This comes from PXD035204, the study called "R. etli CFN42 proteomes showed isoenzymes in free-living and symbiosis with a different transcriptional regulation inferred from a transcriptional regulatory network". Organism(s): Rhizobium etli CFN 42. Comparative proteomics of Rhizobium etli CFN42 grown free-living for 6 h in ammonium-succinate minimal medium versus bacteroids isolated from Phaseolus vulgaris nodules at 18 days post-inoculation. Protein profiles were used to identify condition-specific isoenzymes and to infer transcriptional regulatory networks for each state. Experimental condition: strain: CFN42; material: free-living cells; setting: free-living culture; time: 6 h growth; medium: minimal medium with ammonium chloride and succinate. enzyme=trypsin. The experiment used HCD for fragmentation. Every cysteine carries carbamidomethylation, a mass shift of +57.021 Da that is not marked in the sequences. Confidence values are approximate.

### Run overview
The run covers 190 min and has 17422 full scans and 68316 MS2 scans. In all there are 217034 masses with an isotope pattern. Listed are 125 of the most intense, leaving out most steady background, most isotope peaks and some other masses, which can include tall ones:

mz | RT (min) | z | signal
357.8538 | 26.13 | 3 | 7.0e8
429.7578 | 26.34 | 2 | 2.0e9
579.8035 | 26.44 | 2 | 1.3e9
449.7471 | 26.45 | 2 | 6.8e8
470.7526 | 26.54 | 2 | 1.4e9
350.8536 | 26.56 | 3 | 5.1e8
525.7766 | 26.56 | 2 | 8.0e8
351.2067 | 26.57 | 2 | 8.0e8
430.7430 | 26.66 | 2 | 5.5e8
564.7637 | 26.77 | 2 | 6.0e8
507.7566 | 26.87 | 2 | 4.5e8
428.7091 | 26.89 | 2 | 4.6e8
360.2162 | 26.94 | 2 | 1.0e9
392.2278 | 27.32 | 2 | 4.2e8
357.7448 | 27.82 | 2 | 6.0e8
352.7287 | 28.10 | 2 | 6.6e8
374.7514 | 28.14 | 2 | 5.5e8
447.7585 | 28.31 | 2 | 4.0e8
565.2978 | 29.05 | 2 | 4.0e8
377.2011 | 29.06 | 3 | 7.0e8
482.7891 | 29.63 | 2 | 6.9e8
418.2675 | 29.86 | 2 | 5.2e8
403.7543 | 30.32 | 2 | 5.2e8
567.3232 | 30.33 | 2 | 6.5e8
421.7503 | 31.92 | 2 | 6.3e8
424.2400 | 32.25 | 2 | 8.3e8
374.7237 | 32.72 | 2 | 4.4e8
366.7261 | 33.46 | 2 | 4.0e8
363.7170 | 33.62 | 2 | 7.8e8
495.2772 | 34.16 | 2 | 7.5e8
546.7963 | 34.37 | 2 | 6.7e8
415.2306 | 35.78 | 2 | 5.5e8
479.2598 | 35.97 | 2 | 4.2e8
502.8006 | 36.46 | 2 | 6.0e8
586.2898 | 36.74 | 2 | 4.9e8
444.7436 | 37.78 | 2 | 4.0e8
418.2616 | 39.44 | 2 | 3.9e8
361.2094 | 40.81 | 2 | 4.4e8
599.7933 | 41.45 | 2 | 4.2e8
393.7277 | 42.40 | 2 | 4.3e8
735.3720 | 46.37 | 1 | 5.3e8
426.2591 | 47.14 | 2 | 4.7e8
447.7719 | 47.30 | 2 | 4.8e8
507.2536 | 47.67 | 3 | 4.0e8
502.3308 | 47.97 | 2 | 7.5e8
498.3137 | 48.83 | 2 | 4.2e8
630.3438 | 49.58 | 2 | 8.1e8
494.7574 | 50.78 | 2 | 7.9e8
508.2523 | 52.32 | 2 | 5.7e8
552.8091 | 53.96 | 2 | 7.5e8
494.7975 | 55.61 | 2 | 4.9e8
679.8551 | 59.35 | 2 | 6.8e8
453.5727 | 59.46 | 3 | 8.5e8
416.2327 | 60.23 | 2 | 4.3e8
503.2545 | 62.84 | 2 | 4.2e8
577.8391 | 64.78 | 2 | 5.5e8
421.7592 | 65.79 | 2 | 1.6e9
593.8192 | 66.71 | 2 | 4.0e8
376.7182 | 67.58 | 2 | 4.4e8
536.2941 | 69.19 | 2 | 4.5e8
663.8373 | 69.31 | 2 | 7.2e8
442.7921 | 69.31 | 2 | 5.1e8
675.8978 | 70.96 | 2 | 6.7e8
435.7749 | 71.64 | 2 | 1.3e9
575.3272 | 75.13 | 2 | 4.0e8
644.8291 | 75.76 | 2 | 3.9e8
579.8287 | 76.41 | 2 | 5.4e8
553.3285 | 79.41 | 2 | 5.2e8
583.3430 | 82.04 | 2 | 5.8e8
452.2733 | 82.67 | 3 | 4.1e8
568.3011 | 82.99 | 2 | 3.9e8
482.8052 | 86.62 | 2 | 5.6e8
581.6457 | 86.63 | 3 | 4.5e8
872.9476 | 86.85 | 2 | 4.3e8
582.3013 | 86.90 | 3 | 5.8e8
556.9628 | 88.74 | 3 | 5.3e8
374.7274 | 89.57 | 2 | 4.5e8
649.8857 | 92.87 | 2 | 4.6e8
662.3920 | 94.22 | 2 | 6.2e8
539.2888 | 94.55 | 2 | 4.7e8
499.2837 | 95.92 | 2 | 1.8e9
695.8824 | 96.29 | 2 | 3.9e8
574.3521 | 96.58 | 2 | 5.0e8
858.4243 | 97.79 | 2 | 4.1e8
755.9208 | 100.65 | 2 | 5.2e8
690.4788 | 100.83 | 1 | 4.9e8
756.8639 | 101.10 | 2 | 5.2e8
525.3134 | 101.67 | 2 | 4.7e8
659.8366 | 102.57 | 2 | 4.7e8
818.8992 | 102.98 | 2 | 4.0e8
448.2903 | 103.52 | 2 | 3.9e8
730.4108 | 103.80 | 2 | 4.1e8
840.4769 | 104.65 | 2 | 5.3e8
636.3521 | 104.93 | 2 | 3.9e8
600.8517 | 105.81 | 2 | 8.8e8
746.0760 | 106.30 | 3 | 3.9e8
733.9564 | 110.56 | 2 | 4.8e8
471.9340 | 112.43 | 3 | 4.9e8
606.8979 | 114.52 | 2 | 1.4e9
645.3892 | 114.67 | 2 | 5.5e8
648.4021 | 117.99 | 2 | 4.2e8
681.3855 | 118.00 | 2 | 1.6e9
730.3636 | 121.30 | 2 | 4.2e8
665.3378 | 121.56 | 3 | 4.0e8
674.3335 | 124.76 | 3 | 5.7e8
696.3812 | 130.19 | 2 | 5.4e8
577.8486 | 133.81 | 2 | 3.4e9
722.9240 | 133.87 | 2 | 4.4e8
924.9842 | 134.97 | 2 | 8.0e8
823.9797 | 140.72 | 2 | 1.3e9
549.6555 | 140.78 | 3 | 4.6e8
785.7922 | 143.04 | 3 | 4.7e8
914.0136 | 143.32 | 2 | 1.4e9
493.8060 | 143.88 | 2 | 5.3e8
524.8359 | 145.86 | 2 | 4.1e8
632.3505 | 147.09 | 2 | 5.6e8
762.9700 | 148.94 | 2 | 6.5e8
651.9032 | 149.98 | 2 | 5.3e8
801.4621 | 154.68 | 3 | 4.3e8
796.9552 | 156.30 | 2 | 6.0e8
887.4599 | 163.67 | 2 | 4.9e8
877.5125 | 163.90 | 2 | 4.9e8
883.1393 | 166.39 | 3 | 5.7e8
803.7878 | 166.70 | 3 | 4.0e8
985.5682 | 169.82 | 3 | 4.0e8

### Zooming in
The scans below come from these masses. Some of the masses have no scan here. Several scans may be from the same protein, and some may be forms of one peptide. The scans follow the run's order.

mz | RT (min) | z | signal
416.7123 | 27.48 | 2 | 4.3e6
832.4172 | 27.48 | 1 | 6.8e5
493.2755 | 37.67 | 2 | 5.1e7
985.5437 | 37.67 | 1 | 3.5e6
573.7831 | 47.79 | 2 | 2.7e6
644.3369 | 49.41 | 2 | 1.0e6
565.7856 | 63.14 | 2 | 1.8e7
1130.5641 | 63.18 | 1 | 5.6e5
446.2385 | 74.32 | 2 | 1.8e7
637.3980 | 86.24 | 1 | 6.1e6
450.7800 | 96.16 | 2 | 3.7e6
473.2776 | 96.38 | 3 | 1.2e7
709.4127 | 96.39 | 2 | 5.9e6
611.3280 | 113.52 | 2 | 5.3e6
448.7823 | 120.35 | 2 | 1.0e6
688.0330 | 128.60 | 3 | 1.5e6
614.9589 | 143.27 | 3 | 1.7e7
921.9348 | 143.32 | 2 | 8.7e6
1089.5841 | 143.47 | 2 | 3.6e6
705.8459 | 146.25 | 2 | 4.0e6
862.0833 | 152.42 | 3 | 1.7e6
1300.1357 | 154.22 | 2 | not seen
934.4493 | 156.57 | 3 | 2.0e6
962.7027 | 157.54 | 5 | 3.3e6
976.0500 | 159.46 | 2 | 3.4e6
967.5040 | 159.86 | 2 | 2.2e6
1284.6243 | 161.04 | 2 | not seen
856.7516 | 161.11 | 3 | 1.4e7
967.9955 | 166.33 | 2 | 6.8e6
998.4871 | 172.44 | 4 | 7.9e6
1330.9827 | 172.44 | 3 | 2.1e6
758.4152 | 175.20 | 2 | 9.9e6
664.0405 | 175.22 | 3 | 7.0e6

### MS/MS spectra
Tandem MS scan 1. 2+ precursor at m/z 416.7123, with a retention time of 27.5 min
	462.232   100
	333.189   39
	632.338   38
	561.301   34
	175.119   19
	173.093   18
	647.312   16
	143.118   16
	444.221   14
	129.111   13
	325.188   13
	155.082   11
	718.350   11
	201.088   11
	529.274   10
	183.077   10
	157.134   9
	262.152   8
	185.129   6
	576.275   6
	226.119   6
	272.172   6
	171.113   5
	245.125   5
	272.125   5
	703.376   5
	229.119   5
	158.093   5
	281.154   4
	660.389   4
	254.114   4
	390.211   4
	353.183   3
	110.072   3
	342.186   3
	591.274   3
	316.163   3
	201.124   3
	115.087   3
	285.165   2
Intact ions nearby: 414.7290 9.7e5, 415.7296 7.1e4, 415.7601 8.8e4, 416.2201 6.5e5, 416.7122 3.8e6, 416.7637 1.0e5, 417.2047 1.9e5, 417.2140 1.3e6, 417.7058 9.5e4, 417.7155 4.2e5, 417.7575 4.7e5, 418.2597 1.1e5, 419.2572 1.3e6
Labelled peaks:
ion	m/z
y1	175.119
y2	262.152
y3	333.189
y4	462.232
y5	561.301
y5 2+	281.154
y6	632.338
y7	703.376
b2	201.088
b3	272.125
y1-NH3	158.093
y2-NH3	245.125
y3-NH3	316.163
y4-H2O	444.221
b2-H2O	183.077
b3-H2O	254.114
b4-H2O	353.183
a2	173.093
internal AV-CO	143.118
internal AV	171.113
internal VE-CO	201.124
internal VE	229.119
Candidates: {"EAAVEASR": "confident"}
Likely co-fragmented peptide: IAAGEGASR, charge 2, m/z 416.22; its peaks: b2 185.129, y4 390.211, y6 576.275, y7 647.312, y8 718.350

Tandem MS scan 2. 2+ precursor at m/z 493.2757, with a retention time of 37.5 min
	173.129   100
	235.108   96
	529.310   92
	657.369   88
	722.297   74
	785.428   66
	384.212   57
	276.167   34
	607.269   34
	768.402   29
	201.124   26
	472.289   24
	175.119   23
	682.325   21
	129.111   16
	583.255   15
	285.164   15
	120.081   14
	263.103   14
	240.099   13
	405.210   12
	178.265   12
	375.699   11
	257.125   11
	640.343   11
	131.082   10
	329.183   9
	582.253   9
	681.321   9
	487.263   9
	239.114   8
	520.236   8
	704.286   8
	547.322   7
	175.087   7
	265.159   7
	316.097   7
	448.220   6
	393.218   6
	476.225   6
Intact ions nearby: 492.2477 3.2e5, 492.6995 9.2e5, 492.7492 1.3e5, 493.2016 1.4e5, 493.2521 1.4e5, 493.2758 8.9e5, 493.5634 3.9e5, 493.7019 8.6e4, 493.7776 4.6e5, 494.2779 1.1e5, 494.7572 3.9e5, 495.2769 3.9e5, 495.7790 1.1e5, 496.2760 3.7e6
Labelled peaks:
ion	m/z
y1	175.119
y2	276.167
y4	472.289
y5	529.310
y5 2+	265.159
y6	657.369
y7	785.428
y7 2+	393.218
b2	201.124
b3	329.183
y6-NH3	640.343
y7-NH3	768.402
y7-H2O 2+	384.212
a2	173.129
internal QQ	257.125
Candidates: {"SLQQGPVTR": "confident"}
Likely co-fragmented peptide: DFDSDETR, charge 2, m/z 492.70; its peaks: b2 263.103, y3 405.210, y4 520.236, y5 607.269, y6 722.297

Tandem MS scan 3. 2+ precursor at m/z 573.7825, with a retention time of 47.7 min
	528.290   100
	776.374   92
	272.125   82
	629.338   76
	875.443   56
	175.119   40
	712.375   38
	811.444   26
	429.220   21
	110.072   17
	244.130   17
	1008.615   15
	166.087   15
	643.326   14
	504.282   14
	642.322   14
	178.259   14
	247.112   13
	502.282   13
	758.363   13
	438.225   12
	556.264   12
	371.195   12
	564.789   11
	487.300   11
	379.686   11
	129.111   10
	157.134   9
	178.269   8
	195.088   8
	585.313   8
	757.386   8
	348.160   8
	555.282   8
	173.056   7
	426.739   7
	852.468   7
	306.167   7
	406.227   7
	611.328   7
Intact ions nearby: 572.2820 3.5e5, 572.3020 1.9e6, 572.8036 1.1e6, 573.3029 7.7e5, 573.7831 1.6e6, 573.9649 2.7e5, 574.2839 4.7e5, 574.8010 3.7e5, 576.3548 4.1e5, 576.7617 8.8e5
Labelled peaks:
ion	m/z
y1	175.119
y5	528.290
y6	629.338
y7	776.374
y8	875.443
y8 2+	438.225
b2	173.056
b3	272.125
b4	371.195
y6-H2O	611.328
y6-H2O 2+	306.167
y7-CH4SO	712.375
y7-H2O	758.363
y7-H2O 2+	379.686
y8-CH4SO	811.444
y8-CH4SO 2+	406.227
y8-H2O 2+	429.220
b6-CH4SO	555.282
a3	244.130
internal VM(ox)	247.112
internal VM(ox)T	348.160
Candidates: {"DGVVM(ox)TPAANR": "confident"}

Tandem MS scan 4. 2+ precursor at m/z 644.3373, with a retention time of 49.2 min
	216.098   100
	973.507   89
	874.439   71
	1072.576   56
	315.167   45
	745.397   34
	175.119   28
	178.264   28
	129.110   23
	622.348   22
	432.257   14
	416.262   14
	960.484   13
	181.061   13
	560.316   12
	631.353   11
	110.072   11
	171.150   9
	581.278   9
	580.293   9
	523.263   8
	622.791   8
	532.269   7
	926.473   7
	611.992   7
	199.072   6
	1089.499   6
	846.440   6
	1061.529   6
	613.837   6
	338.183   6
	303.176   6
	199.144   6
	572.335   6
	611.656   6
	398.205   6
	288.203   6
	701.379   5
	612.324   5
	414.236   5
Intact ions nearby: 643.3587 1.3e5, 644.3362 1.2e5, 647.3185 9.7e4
Labelled peaks:
ion	m/z
y1	175.119
y2	288.203
y4	432.257
y5	560.316
y6	631.353
y7	745.397
y8	874.439
y9	973.507
y10	1072.576
b2	216.098
b3	315.167
b4	414.236
b2-NH3	199.072
internal VV-CO	171.150
internal VV	199.144
Candidates: {"SQVVENAQGSLR": "confident"}

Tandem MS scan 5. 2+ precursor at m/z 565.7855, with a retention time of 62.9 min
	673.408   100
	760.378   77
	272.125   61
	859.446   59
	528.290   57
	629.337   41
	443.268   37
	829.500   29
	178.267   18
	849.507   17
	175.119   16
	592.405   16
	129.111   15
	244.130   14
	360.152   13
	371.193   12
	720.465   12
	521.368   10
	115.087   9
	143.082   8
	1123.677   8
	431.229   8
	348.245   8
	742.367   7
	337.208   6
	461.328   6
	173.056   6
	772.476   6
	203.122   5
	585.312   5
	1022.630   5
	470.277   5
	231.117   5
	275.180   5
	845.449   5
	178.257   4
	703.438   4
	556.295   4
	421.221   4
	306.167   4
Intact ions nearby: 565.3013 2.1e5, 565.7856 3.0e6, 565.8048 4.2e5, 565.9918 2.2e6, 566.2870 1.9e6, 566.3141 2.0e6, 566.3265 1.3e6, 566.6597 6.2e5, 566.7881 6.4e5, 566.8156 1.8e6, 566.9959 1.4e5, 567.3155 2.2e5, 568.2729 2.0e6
Relative to scan 3, the neutral mass is about 15.99 Da lighter. Shared peaks include scan 3's b2, b3, b4, y1, y5 and y6. Moved by the same mass: that scan's y7 to 760.378, y8 to 859.446.
Labelled peaks:
ion	m/z
y1	175.119
y5	528.290
y6	629.337
y7	760.378
y8	859.446
b2	173.056
b3	272.125
b4	371.193
y6-H2O 2+	306.167
y7-H2O	742.367
y8-H2O 2+	421.221
a3	244.130
internal AA-CO	115.087
internal AA	143.082
internal VM-CO	203.122
internal VM	231.117
Candidates: {"DGVVMTPAANR": "confident"}

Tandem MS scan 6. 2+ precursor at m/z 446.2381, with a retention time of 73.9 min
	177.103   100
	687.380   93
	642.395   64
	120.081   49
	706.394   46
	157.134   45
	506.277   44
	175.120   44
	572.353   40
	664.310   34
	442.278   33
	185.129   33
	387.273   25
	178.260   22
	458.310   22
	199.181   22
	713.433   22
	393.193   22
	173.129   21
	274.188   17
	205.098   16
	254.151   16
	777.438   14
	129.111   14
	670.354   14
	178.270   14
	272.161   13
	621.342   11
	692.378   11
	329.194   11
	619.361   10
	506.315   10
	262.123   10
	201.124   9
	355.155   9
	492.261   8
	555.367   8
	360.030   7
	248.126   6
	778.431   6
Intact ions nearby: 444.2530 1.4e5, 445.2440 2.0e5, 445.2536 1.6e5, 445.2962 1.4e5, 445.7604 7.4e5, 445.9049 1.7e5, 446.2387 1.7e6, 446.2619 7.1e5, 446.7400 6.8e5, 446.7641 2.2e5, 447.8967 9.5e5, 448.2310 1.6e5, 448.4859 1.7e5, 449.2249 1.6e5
Labelled peaks:
ion	m/z
y1	175.120
y2	274.188
y3	387.273
y4	458.310
y5	572.353
y6	687.380
b2	205.098
y6-NH3	670.354
a2	177.103
internal AL-CO	157.134
internal AL	185.129
immonium F	120.081
Candidates: {"GFDNALVR": "confident"}

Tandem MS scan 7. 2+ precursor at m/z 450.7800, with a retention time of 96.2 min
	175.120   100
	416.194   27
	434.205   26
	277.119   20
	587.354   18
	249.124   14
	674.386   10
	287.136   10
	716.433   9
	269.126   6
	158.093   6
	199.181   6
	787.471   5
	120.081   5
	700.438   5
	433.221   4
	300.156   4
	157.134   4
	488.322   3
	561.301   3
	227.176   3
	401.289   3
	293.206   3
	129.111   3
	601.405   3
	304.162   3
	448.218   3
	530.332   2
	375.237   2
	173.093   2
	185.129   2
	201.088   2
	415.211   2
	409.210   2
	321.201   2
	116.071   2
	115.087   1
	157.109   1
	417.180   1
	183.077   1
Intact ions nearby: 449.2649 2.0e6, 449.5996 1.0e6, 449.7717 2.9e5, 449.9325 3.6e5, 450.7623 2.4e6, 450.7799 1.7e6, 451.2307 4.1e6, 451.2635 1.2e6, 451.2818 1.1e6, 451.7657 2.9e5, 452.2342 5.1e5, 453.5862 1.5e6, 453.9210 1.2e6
Labelled peaks:
ion	m/z
y1	175.120
y3	375.237
y4	488.322
y5	601.405
y6	716.433
y7	787.471
b2	185.129
b3	300.156
y1-H2O	157.109
y1-NH3	158.093
a2	157.134
internal LL-CO	199.181
internal LL	227.176
Candidates: {"LADLLVTR": "probable"}

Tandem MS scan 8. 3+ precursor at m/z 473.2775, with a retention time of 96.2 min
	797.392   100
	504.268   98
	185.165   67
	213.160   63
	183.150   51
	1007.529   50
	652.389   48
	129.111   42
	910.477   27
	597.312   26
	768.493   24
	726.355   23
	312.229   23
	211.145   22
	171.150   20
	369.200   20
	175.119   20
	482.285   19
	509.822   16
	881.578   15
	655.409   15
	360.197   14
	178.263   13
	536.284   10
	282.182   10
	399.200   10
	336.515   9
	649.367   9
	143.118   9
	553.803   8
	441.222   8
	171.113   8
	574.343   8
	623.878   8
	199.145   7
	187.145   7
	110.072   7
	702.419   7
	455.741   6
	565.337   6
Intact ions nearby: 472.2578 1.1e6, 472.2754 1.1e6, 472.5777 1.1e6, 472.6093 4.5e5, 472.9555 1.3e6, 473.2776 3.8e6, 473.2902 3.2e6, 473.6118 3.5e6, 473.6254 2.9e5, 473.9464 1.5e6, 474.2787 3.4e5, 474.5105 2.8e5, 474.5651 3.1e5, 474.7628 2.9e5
Labelled peaks:
ion	m/z
y1	175.119
y3	441.222
y5	597.312
y6	726.355
y7	797.392
y7 2+	399.200
y8	910.477
y8 2+	455.741
y9	1007.529
y9 2+	504.268
y10 2+	553.803
b2	213.160
b3	312.229
a2	185.165
internal VV-CO	171.150
internal PI-CO	183.150
internal VV	199.145
internal PI	211.145
internal PIA	282.182
immonium H	110.072
Candidates: {"VLVVPIAEGVHER": "confident"}

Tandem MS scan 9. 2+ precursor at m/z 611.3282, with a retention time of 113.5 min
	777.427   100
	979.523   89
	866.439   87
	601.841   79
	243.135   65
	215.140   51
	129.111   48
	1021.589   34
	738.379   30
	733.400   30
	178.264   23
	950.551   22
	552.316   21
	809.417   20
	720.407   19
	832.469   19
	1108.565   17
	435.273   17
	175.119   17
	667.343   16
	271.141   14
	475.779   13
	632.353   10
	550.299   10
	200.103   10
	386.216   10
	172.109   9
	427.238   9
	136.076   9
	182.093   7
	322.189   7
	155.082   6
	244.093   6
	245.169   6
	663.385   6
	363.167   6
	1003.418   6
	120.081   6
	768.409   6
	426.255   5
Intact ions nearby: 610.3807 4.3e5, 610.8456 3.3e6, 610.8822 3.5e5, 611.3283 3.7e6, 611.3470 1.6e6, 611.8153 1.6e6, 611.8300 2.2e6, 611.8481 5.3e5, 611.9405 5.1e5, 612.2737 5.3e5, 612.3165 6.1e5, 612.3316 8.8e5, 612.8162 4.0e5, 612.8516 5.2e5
Labelled peaks:
ion	m/z
y1	175.119
y4	552.316
y5	667.343
y6	738.379
y7	809.417
y8	866.439
y9	979.523
y10	1108.565
b2	243.135
a2	215.140
internal GAA	200.103
immonium Y	136.076
Candidates: {"IELGAADYTLR": "confident"}

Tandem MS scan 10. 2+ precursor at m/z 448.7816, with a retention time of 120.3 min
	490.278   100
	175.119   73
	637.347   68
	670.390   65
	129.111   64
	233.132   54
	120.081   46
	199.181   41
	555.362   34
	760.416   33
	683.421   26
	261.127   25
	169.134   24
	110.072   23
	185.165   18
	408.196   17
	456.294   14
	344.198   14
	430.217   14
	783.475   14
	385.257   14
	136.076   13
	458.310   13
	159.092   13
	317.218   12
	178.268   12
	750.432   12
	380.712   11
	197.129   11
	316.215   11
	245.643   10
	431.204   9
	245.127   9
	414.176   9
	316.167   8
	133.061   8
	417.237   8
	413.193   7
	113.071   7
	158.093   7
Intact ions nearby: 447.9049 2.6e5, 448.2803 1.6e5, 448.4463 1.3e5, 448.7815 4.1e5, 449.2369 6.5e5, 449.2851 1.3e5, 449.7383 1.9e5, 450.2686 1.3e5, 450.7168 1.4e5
Labelled peaks:
ion	m/z
y1	175.119
y3	385.257
y5	555.362
y6	670.390
y7	783.475
y1-NH3	158.093
a2	199.181
Candidates: {"LLDGLPLR": "confident"}
Likely co-fragmented peptide: M(ox)LFPFAR, charge 2, m/z 449.24; its peaks: b2 261.127, b3 408.196, y4 490.278, y5 637.347, y6 750.432

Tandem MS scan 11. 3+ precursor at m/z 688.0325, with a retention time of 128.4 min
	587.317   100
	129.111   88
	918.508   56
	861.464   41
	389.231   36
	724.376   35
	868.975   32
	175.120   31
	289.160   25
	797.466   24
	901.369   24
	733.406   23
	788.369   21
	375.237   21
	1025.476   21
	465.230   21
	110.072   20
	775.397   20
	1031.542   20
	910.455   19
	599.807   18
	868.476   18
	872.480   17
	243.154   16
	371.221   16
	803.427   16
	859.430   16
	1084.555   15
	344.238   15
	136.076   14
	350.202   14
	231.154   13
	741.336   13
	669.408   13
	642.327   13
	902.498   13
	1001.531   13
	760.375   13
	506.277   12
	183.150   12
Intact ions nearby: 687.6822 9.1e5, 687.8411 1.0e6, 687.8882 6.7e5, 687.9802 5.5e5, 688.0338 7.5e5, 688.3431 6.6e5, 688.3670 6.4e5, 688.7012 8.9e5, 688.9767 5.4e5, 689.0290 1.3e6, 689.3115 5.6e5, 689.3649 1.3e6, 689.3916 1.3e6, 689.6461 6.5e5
Labelled peaks: no assignments
Candidates: unidentified

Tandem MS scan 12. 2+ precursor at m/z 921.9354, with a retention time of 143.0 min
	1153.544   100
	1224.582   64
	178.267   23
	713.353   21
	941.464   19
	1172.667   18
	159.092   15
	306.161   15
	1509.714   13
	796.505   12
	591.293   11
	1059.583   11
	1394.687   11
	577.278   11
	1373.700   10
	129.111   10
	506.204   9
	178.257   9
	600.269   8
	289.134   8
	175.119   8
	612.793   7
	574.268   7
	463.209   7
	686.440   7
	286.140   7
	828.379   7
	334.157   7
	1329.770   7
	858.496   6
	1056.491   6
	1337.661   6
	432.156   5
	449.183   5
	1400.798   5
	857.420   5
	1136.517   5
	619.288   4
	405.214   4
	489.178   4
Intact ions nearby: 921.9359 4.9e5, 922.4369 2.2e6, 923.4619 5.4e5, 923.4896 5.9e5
Labelled peaks:
ion	m/z
y1	175.119
y3	463.209
y4	600.269
y5	713.353
y6	828.379
y7	941.464
y8	1056.491
y9	1153.544
y9 2+	577.278
y10	1224.582
y10 2+	612.793
y11	1337.661
y12	1394.687
y13	1509.714
b2	334.157
b3	449.183
b4	506.204
b5	619.288
y9-NH3	1136.517
a2	306.161
a5	591.293
internal DGI	286.140
immonium W	159.092
Candidates: {"WFDGIAPDLDLHCQR": "confident"}

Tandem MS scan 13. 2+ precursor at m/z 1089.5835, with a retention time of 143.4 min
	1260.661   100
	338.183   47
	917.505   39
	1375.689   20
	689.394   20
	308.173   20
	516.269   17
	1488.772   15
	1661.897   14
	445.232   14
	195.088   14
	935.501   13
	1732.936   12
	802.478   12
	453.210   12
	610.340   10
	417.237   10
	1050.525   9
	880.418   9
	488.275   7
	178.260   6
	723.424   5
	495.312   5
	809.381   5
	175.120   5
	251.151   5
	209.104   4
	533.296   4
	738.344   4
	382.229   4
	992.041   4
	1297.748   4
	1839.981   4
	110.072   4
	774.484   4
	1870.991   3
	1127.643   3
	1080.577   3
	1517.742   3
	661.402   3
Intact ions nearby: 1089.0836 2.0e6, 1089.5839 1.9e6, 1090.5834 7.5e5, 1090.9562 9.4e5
Labelled peaks: no assignments
Candidates: no peptide assigned

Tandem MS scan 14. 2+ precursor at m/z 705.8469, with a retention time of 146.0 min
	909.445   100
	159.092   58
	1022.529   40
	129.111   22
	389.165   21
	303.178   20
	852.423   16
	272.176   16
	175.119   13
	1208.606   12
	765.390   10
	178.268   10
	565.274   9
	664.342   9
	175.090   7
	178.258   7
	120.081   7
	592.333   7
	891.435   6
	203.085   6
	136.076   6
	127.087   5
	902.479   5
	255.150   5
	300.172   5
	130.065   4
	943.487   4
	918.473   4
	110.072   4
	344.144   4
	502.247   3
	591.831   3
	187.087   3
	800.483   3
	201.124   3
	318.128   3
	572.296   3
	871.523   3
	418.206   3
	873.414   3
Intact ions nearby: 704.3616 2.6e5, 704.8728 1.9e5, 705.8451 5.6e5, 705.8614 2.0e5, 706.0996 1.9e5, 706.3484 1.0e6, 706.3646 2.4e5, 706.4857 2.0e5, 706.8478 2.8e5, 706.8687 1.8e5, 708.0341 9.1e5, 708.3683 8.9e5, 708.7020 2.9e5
Labelled peaks:
ion	m/z
y1	175.119
y3	303.178
y4	418.206
y5	565.274
y6	664.342
y7	765.390
y8	852.423
y9	909.445
y10	1022.529
y11	1208.606
b2	203.085
b3	389.165
b4	502.247
y9-H2O	891.435
a2	175.090
internal TV	201.124
internal WL-CO	272.176
internal WL	300.172
internal MW	318.128
immonium F	120.081
immonium W	159.092
Candidates: {"AMWLGSTVFDGAR": "confident"}

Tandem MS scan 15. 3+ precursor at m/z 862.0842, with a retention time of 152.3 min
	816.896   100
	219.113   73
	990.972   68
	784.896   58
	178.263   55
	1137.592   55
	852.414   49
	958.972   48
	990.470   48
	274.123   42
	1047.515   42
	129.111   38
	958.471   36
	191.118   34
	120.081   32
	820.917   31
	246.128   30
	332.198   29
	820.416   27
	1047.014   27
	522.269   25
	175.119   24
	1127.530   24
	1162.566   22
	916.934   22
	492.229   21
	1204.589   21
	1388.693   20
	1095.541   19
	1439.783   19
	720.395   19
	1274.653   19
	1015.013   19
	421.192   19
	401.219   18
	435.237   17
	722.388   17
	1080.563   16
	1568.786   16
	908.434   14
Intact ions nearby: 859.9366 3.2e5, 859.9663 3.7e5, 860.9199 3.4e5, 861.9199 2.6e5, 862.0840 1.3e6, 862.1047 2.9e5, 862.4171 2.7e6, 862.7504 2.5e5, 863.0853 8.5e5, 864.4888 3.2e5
Labelled peaks:
ion	m/z
y1	175.119
y3	435.237
y4	522.269
y6	722.388
y10	1080.563
y11	1137.592
y12	1274.653
y14	1388.693
y16 2+	816.896
y17 2+	852.414
y18 2+	916.934
y19 2+	990.470
y20 2+	1047.014
b2	219.113
b3	332.198
b4	492.229
y16-CH4SO	1568.786
y16-CH4SO 2+	784.896
y17-CH4SO 2+	820.416
y19-CH4SO 2+	958.471
y20-CH4SO 2+	1015.013
a2	191.118
internal LC-CO	246.128
internal LC	274.123
internal CLF	421.192
immonium F	120.081
y17-CH4SO 2+ iso1	820.917
y19-CH4SO 2+ iso1	958.972
y19 2+ iso1	990.972
y20 2+ iso1	1047.515
Candidates: {"FALCLFEAPM(ox)GGHGGTSLTVSPYR": "confident"}

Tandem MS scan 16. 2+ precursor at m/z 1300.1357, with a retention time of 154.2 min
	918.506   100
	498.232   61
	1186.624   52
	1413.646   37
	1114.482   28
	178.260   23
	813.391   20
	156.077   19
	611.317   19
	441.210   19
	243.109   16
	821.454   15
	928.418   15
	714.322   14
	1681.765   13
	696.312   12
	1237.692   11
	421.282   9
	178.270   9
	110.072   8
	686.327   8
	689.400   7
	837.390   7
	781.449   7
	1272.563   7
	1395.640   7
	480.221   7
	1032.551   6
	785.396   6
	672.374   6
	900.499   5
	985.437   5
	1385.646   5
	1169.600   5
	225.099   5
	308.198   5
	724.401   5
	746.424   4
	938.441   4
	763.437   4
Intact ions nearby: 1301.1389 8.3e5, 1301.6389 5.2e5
Labelled peaks:
ion	m/z
y1	156.077
y2	243.109
y4	441.210
y5	498.232
y6	611.317
y7	724.401
y8	821.454
y9	918.506
y10	1032.551
y12	1186.624
b6	714.322
b7	813.391
b8	928.418
b9	985.437
b10	1114.482
b12	1413.646
b15	1681.765
b17 2+	938.441
y2-H2O	225.099
y5-H2O	480.221
y9-H2O	900.499
y12-NH3	1169.600
b6-H2O	696.312
b12-H2O	1395.640
a6	686.327
a7	785.396
a12	1385.646
internal PPL	308.198
internal PPLI	421.282
immonium H	110.072
Candidates: {"STTWTHVDGEWLPGNPPLIGPTSH": "confident"}

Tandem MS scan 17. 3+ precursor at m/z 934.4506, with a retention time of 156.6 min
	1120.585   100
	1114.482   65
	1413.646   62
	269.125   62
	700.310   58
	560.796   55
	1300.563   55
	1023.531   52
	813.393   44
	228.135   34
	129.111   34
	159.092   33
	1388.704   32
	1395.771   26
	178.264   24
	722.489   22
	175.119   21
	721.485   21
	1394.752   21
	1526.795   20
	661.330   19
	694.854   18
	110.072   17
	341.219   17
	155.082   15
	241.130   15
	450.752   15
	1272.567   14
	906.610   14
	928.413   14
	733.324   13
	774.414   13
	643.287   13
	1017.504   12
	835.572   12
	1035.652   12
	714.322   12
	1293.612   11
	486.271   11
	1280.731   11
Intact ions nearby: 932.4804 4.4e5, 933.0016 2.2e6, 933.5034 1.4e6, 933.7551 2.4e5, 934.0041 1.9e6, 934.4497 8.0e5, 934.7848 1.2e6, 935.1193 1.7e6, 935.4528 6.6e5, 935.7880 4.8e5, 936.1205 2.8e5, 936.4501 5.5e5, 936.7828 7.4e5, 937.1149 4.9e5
Compared with scan 16, this peptide measures about 202.07 Da heavier. Recurring here: scan 16's b6, b7, b8, b10 and b12. Shifted by that mass: scan 16's y4 to 643.287 (y6 here), y5 to 700.310 (y7 here), y8 to 1023.531 (y10 here), y9 to 1120.585 (y11 here), y12 to 1388.704 (y14 here).
Labelled peaks:
ion	m/z
y6	643.287
y7	700.310
y10	1023.531
y11	1120.585
y11 2+	560.796
y14	1388.704
y14 2+	694.854
b6	714.322
b7	813.393
b8	928.413
b10	1114.482
b11	1300.563
b12	1413.646
a11	1272.567
internal PG	155.082
internal PGN	269.125
immonium H	110.072
immonium W	159.092
Candidates: {"STTWTHVDGEWLPGNPPLIGPTSHAM": "probable"}

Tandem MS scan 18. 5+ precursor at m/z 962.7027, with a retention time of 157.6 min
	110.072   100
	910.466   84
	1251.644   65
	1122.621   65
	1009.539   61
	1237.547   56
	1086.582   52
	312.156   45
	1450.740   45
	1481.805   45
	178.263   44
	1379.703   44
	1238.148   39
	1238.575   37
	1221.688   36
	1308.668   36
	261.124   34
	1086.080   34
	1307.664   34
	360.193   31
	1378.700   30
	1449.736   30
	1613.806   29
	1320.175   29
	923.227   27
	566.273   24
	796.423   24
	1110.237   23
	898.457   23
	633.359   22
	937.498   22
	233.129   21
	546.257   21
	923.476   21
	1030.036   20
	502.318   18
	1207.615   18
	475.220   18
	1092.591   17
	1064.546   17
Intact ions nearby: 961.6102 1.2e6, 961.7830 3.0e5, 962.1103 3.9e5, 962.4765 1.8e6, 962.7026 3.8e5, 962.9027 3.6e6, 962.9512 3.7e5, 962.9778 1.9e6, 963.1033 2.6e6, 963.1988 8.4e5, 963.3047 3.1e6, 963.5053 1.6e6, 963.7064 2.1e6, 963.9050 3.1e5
Labelled peaks: no assignments
Candidates: no reliable match

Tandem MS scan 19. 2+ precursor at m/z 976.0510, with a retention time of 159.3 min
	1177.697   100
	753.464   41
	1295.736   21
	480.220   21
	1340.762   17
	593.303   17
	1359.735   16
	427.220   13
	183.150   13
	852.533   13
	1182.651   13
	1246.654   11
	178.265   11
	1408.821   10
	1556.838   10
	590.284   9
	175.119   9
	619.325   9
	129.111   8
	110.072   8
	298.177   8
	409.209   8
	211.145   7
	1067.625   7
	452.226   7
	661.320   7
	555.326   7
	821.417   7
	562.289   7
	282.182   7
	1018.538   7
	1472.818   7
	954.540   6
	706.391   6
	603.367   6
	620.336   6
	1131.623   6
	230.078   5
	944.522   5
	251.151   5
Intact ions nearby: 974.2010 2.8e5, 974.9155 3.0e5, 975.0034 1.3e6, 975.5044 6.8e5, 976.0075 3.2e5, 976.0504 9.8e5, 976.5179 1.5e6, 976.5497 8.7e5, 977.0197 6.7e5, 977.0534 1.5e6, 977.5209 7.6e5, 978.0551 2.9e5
Labelled peaks:
ion	m/z
y1	175.119
y7	753.464
y8	852.533
y11	1177.697
y12	1340.762
y14	1556.838
b3	282.182
internal PIS	298.177
internal PISE	427.220
internal PISEY	590.284
Candidates: {"ALPISEYPEVVPPSVVVR": "probable"}

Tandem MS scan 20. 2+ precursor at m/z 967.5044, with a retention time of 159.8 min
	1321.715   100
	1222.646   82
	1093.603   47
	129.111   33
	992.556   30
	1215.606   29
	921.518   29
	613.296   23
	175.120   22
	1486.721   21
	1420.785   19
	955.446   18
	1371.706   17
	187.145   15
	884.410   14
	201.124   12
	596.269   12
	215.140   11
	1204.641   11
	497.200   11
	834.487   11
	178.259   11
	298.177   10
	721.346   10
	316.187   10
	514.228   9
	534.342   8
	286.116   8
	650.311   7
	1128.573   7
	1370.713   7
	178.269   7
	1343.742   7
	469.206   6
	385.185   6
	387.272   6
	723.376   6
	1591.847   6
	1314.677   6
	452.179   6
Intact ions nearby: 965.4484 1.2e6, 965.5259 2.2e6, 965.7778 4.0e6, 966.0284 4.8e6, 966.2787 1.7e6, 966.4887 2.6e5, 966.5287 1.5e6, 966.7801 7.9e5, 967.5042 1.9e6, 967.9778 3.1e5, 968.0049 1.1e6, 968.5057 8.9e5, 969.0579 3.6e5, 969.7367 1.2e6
Labelled peaks:
ion	m/z
y1	175.120
y3	387.272
y4	534.342
y7	834.487
y8	921.518
y9	992.556
y10	1093.603
y11	1222.646
y12	1321.715
y13	1420.785
y15	1591.847
b5	514.228
b6	613.296
y11-H2O	1204.641
b5-NH3	497.200
b6-NH3	596.269
a2	201.124
internal NGN	286.116
internal NGNV	385.185
Candidates: {"DLNGNVVETASSNVFLVR": "confident"}

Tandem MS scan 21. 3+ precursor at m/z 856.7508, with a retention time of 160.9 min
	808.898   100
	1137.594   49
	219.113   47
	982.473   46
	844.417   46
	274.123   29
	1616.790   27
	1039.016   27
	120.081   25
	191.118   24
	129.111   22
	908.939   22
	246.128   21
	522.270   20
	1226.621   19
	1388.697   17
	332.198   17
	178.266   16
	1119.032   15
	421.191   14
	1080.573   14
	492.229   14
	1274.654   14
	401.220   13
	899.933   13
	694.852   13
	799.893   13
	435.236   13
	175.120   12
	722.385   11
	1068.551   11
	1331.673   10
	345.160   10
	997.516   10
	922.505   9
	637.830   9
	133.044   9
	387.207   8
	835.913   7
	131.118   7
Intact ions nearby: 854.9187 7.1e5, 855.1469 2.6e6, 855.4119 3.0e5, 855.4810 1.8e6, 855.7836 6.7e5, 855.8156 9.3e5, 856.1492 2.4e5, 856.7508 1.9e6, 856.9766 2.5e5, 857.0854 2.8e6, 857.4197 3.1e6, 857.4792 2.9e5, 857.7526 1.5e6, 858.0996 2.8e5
Relative to scan 15, this peptide measures about 16.00 Da lighter. Recurring here: scan 15's y1, y3, y4, y6, y10, y11, y12 and y14. Shifted by that mass, divided by the ion's charge: scan 15's y16 2+ to 808.898, y17 2+ to 844.417, y18 2+ to 908.939, y19 2+ to 982.473, y20 2+ to 1039.016.
Labelled peaks:
ion	m/z
y1	175.120
y3	435.236
y4	522.270
y6	722.385
y8	922.505
y10	1080.573
y11	1137.594
y12	1274.654
y12 2+	637.830
y13	1331.673
y14	1388.697
y14 2+	694.852
y16	1616.790
y16 2+	808.898
y17 2+	844.417
y18 2+	908.939
y19 2+	982.473
y20 2+	1039.016
y21 2+	1119.032
b2	219.113
b3	332.198
b4	492.229
y16-H2O 2+	799.893
y18-H2O 2+	899.933
a2	191.118
internal LC-CO	246.128
internal LC	274.123
internal ALC	345.160
internal LCL	387.207
internal CLF	421.191
immonium F	120.081
immonium C(cam)	133.044
Candidates: {"FALCLFEAPMGGHGGTSLTVSPYR": "confident"}

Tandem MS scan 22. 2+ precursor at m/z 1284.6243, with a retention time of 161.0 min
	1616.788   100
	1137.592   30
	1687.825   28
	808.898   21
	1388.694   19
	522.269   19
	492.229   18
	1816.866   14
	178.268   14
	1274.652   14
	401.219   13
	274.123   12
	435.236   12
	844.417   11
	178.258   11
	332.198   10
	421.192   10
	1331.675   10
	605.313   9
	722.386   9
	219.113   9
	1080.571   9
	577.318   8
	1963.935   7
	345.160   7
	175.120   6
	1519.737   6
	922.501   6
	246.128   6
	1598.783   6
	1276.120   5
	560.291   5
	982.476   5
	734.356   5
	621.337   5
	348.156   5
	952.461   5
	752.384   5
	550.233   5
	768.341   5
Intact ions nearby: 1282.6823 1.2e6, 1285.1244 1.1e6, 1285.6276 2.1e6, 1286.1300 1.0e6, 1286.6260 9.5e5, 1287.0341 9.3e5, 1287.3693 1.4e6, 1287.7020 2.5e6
The same neutral mass as scan 21, at another charge and at about the same time. The peaks in common include that scan's y11, y12, y13, y14, y16, y16 2+, y17 2+ and y19 2+.
Labelled peaks:
ion	m/z
y1	175.120
y3	435.236
y4	522.269
y5	621.337
y6	722.386
y8	922.501
y10	1080.571
y11	1137.592
y12	1274.652
y13	1331.675
y14	1388.694
y15	1519.737
y16	1616.788
y16 2+	808.898
y17	1687.825
y17 2+	844.417
y18	1816.866
y19	1963.935
y19 2+	982.476
b2	219.113
b3	332.198
b4	492.229
b5	605.313
b6	752.384
b8	952.461
y16-H2O	1598.783
a5	577.318
parent-NH3 2+	1276.120
internal LC-CO	246.128
internal LC	274.123
internal ALC	345.160
internal FEA	348.156
internal CLF	421.192
internal CLFE	550.233
Candidates: {"FALCLFEAPMGGHGGTSLTVSPYR": "confident"}

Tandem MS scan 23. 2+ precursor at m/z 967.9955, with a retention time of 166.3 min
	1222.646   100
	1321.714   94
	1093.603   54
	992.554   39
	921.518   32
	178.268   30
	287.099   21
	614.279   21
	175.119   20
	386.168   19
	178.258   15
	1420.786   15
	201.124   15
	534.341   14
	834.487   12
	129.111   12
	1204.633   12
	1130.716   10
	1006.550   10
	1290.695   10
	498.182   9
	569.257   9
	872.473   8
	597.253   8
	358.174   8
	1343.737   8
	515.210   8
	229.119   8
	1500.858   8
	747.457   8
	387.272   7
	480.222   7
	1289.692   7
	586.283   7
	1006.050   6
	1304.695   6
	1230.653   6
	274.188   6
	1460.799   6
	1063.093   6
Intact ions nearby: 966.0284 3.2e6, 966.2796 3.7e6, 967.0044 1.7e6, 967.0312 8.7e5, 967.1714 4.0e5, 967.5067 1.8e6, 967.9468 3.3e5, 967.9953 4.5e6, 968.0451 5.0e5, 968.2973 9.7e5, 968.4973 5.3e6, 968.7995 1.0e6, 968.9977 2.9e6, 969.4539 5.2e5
Relative to scan 20, this peptide measures about 0.98 Da heavier. The peaks in common include scan 20's y4, y7, y8, y9, y10, y11, y12 and y13. Shifted by that mass: scan 20's b5 to 515.210, b6 to 614.279.
Labelled peaks:
ion	m/z
y1	175.119
y2	274.188
y3	387.272
y4	534.341
y6	747.457
y7	834.487
y8	921.518
y9	992.554
y10	1093.603
y11	1222.646
y12	1321.714
y13	1420.786
b2	229.119
b5	515.210
b6	614.279
y11-H2O	1204.633
y12-NH3	1304.695
b5-NH3	498.182
b6-NH3	597.253
a2	201.124
a6	586.283
internal N(deam)GN	287.099
internal N(deam)GNV	386.168
Candidates: {"DLN(deam)GNVVETASSNVFLVR": "confident"}

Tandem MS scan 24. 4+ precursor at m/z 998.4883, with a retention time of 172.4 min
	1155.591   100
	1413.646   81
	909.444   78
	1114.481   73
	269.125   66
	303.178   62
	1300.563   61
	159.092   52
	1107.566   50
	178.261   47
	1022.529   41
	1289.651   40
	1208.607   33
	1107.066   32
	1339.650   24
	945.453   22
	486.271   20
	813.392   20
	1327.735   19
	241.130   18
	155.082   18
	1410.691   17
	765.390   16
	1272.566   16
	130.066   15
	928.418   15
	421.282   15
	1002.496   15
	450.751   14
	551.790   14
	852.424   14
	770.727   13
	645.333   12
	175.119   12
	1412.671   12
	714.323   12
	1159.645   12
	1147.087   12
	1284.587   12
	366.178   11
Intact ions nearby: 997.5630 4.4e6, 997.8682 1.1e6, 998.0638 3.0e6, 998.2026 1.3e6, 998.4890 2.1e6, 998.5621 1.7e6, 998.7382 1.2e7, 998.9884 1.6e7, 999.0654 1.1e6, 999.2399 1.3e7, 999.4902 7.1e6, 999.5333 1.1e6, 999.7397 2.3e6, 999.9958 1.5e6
Relative to scan 17, this peptide measures about 1189.59 Da heavier. The peaks in common include that scan's b6, b7, b8, b10, b11 and b12. Moved by the same mass, divided by the ion's charge: scan 17's y11 2+ to 1155.591 (y22 2+ here), y14 2+ to 1289.651 (y25 2+ here).
Labelled peaks:
ion	m/z
y1	175.119
y3	303.178
y7	765.390
y8	852.424
y9	909.444
y10	1022.529
y11	1208.607
y12	1339.650
y13	1410.691
y18 2+	945.453
y21 2+	1107.066
y22 2+	1155.591
y22 3+	770.727
y25 2+	1289.651
b6	714.323
b7	813.392
b8	928.418
b10	1114.481
b11	1300.563
b12	1413.646
y22-NH3 2+	1147.087
a11	1272.566
internal PG	155.082
internal PGN	269.125
internal PGNP	366.178
internal PPLI	421.282
immonium W	159.092
y21 2+ iso1	1107.566
Candidates: {"STTWTHVDGEWLPGNPPLIGPTSHAMWLGSTVFDGAR": "confident"}

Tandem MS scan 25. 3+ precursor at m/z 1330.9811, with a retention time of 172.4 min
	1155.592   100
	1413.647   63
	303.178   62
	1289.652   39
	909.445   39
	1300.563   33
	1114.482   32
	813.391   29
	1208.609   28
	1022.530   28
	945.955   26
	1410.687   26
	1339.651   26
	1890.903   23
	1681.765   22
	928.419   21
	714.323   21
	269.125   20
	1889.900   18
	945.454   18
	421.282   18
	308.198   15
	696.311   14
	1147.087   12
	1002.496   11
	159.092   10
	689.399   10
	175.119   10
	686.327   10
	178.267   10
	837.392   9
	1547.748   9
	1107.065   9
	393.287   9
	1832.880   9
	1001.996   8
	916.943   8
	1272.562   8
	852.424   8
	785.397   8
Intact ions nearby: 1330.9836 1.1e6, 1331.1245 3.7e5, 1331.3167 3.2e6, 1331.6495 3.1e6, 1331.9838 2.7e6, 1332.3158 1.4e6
Same neutral mass as scan 24, in a different charge state and at about the same time. The peaks in common include scan 24's y10, y11, y12, y13, y18 2+, y21 2+, y22 2+ and y25 2+.
Labelled peaks:
ion	m/z
y1	175.119
y3	303.178
y8	852.424
y9	909.445
y10	1022.530
y11	1208.609
y12	1339.651
y13	1410.687
y14	1547.748
y17	1832.880
y17 2+	916.943
y18	1889.900
y18 2+	945.454
y19 2+	1001.996
y21 2+	1107.065
y22 2+	1155.592
y25 2+	1289.652
b6	714.323
b7	813.391
b8	928.419
b10	1114.482
b11	1300.563
b12	1413.647
b15	1681.765
y22-NH3 2+	1147.087
b6-H2O	696.311
a6	686.327
a7	785.397
a11	1272.562
internal PGN	269.125
internal PPL	308.198
internal PPLI	421.282
immonium W	159.092
y18 2+ iso1	945.955
y19 2+ iso1	1002.496
y18 iso1	1890.903
Candidates: {"STTWTHVDGEWLPGNPPLIGPTSHAMWLGSTVFDGAR": "confident"}

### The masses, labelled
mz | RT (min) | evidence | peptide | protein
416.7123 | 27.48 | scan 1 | EAAVEASR | mexF1
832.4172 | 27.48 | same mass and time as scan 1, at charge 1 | EAAVEASR | mexF1
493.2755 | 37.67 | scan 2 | SLQQGPVTR | ilvE1
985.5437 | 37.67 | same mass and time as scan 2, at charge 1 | SLQQGPVTR | ilvE1
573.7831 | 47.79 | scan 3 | DGVVM(ox)TPAANR | ilvE1
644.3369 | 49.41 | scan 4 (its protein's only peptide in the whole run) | SQVVENAQGSLR | 3-dehydroshikimate dehydratase (Q2K1Q9) (rests on one peptide)
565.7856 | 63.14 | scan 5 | DGVVMTPAANR | ilvE1
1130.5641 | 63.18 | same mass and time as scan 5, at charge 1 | DGVVMTPAANR | ilvE1
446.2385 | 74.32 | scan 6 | GFDNALVR | ilvE1
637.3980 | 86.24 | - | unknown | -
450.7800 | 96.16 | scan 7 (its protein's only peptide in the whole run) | LADLLVTR | HipA-like kinase domain-containing protein (Q2KCW3) (rests on one peptide)
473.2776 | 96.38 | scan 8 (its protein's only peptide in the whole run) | VLVVPIAEGVHER | Probable acetyltransferase protein (Q2K5Q9) (rests on one peptide)
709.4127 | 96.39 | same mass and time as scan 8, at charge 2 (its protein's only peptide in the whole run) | VLVVPIAEGVHER | Probable acetyltransferase protein (Q2K5Q9) (rests on one peptide)
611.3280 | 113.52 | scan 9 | IELGAADYTLR | mexF1
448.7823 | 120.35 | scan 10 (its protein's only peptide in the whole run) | LLDGLPLR | RNA polymerase sigma factor protein, ECF family (Q2JZN6) (rests on one peptide)
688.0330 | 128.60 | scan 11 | unknown | -
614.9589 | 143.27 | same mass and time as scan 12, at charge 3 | WFDGIAPDLDLHCQR | ilvE1
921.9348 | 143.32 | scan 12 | WFDGIAPDLDLHCQR | ilvE1
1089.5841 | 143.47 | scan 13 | unknown | -
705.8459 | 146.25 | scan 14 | AMWLGSTVFDGAR | ilvE1
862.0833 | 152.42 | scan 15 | FALCLFEAPM(ox)GGHGGTSLTVSPYR | ilvE1
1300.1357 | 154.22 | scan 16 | STTWTHVDGEWLPGNPPLIGPTSH | ilvE1
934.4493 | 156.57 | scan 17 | STTWTHVDGEWLPGNPPLIGPTSHAM | ilvE1
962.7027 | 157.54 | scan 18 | unknown | -
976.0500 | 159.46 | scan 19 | ALPISEYPEVVPPSVVVR | mexF1
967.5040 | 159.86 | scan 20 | DLNGNVVETASSNVFLVR | ilvE1
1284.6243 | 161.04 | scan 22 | FALCLFEAPMGGHGGTSLTVSPYR | ilvE1
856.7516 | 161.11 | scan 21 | FALCLFEAPMGGHGGTSLTVSPYR | ilvE1
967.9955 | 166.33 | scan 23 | DLN(deam)GNVVETASSNVFLVR | ilvE1
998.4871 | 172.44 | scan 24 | STTWTHVDGEWLPGNPPLIGPTSHAMWLGSTVFDGAR | ilvE1
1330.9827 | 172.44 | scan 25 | STTWTHVDGEWLPGNPPLIGPTSHAMWLGSTVFDGAR | ilvE1
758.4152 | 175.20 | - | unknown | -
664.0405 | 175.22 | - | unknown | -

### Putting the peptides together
- Scans 1, 9 and 19: 3 peptides of Efflux pump membrane transporter (mexF1, Q2K4X5). These scans cover residues 31-48, 271-281 and 969-976 of its 1066 residues.
- Scans 2, 3, 5, 6, 12, 14, 15, 16, 17, 20, 21, 22, 23, 24 and 25: 10 peptides of Probable branched-chain-amino-acid aminotransferase (ilvE1, Q2KAZ1). These scans cover residues 9-60, 122-145, 176-212 and 269-277 of its 295 residues.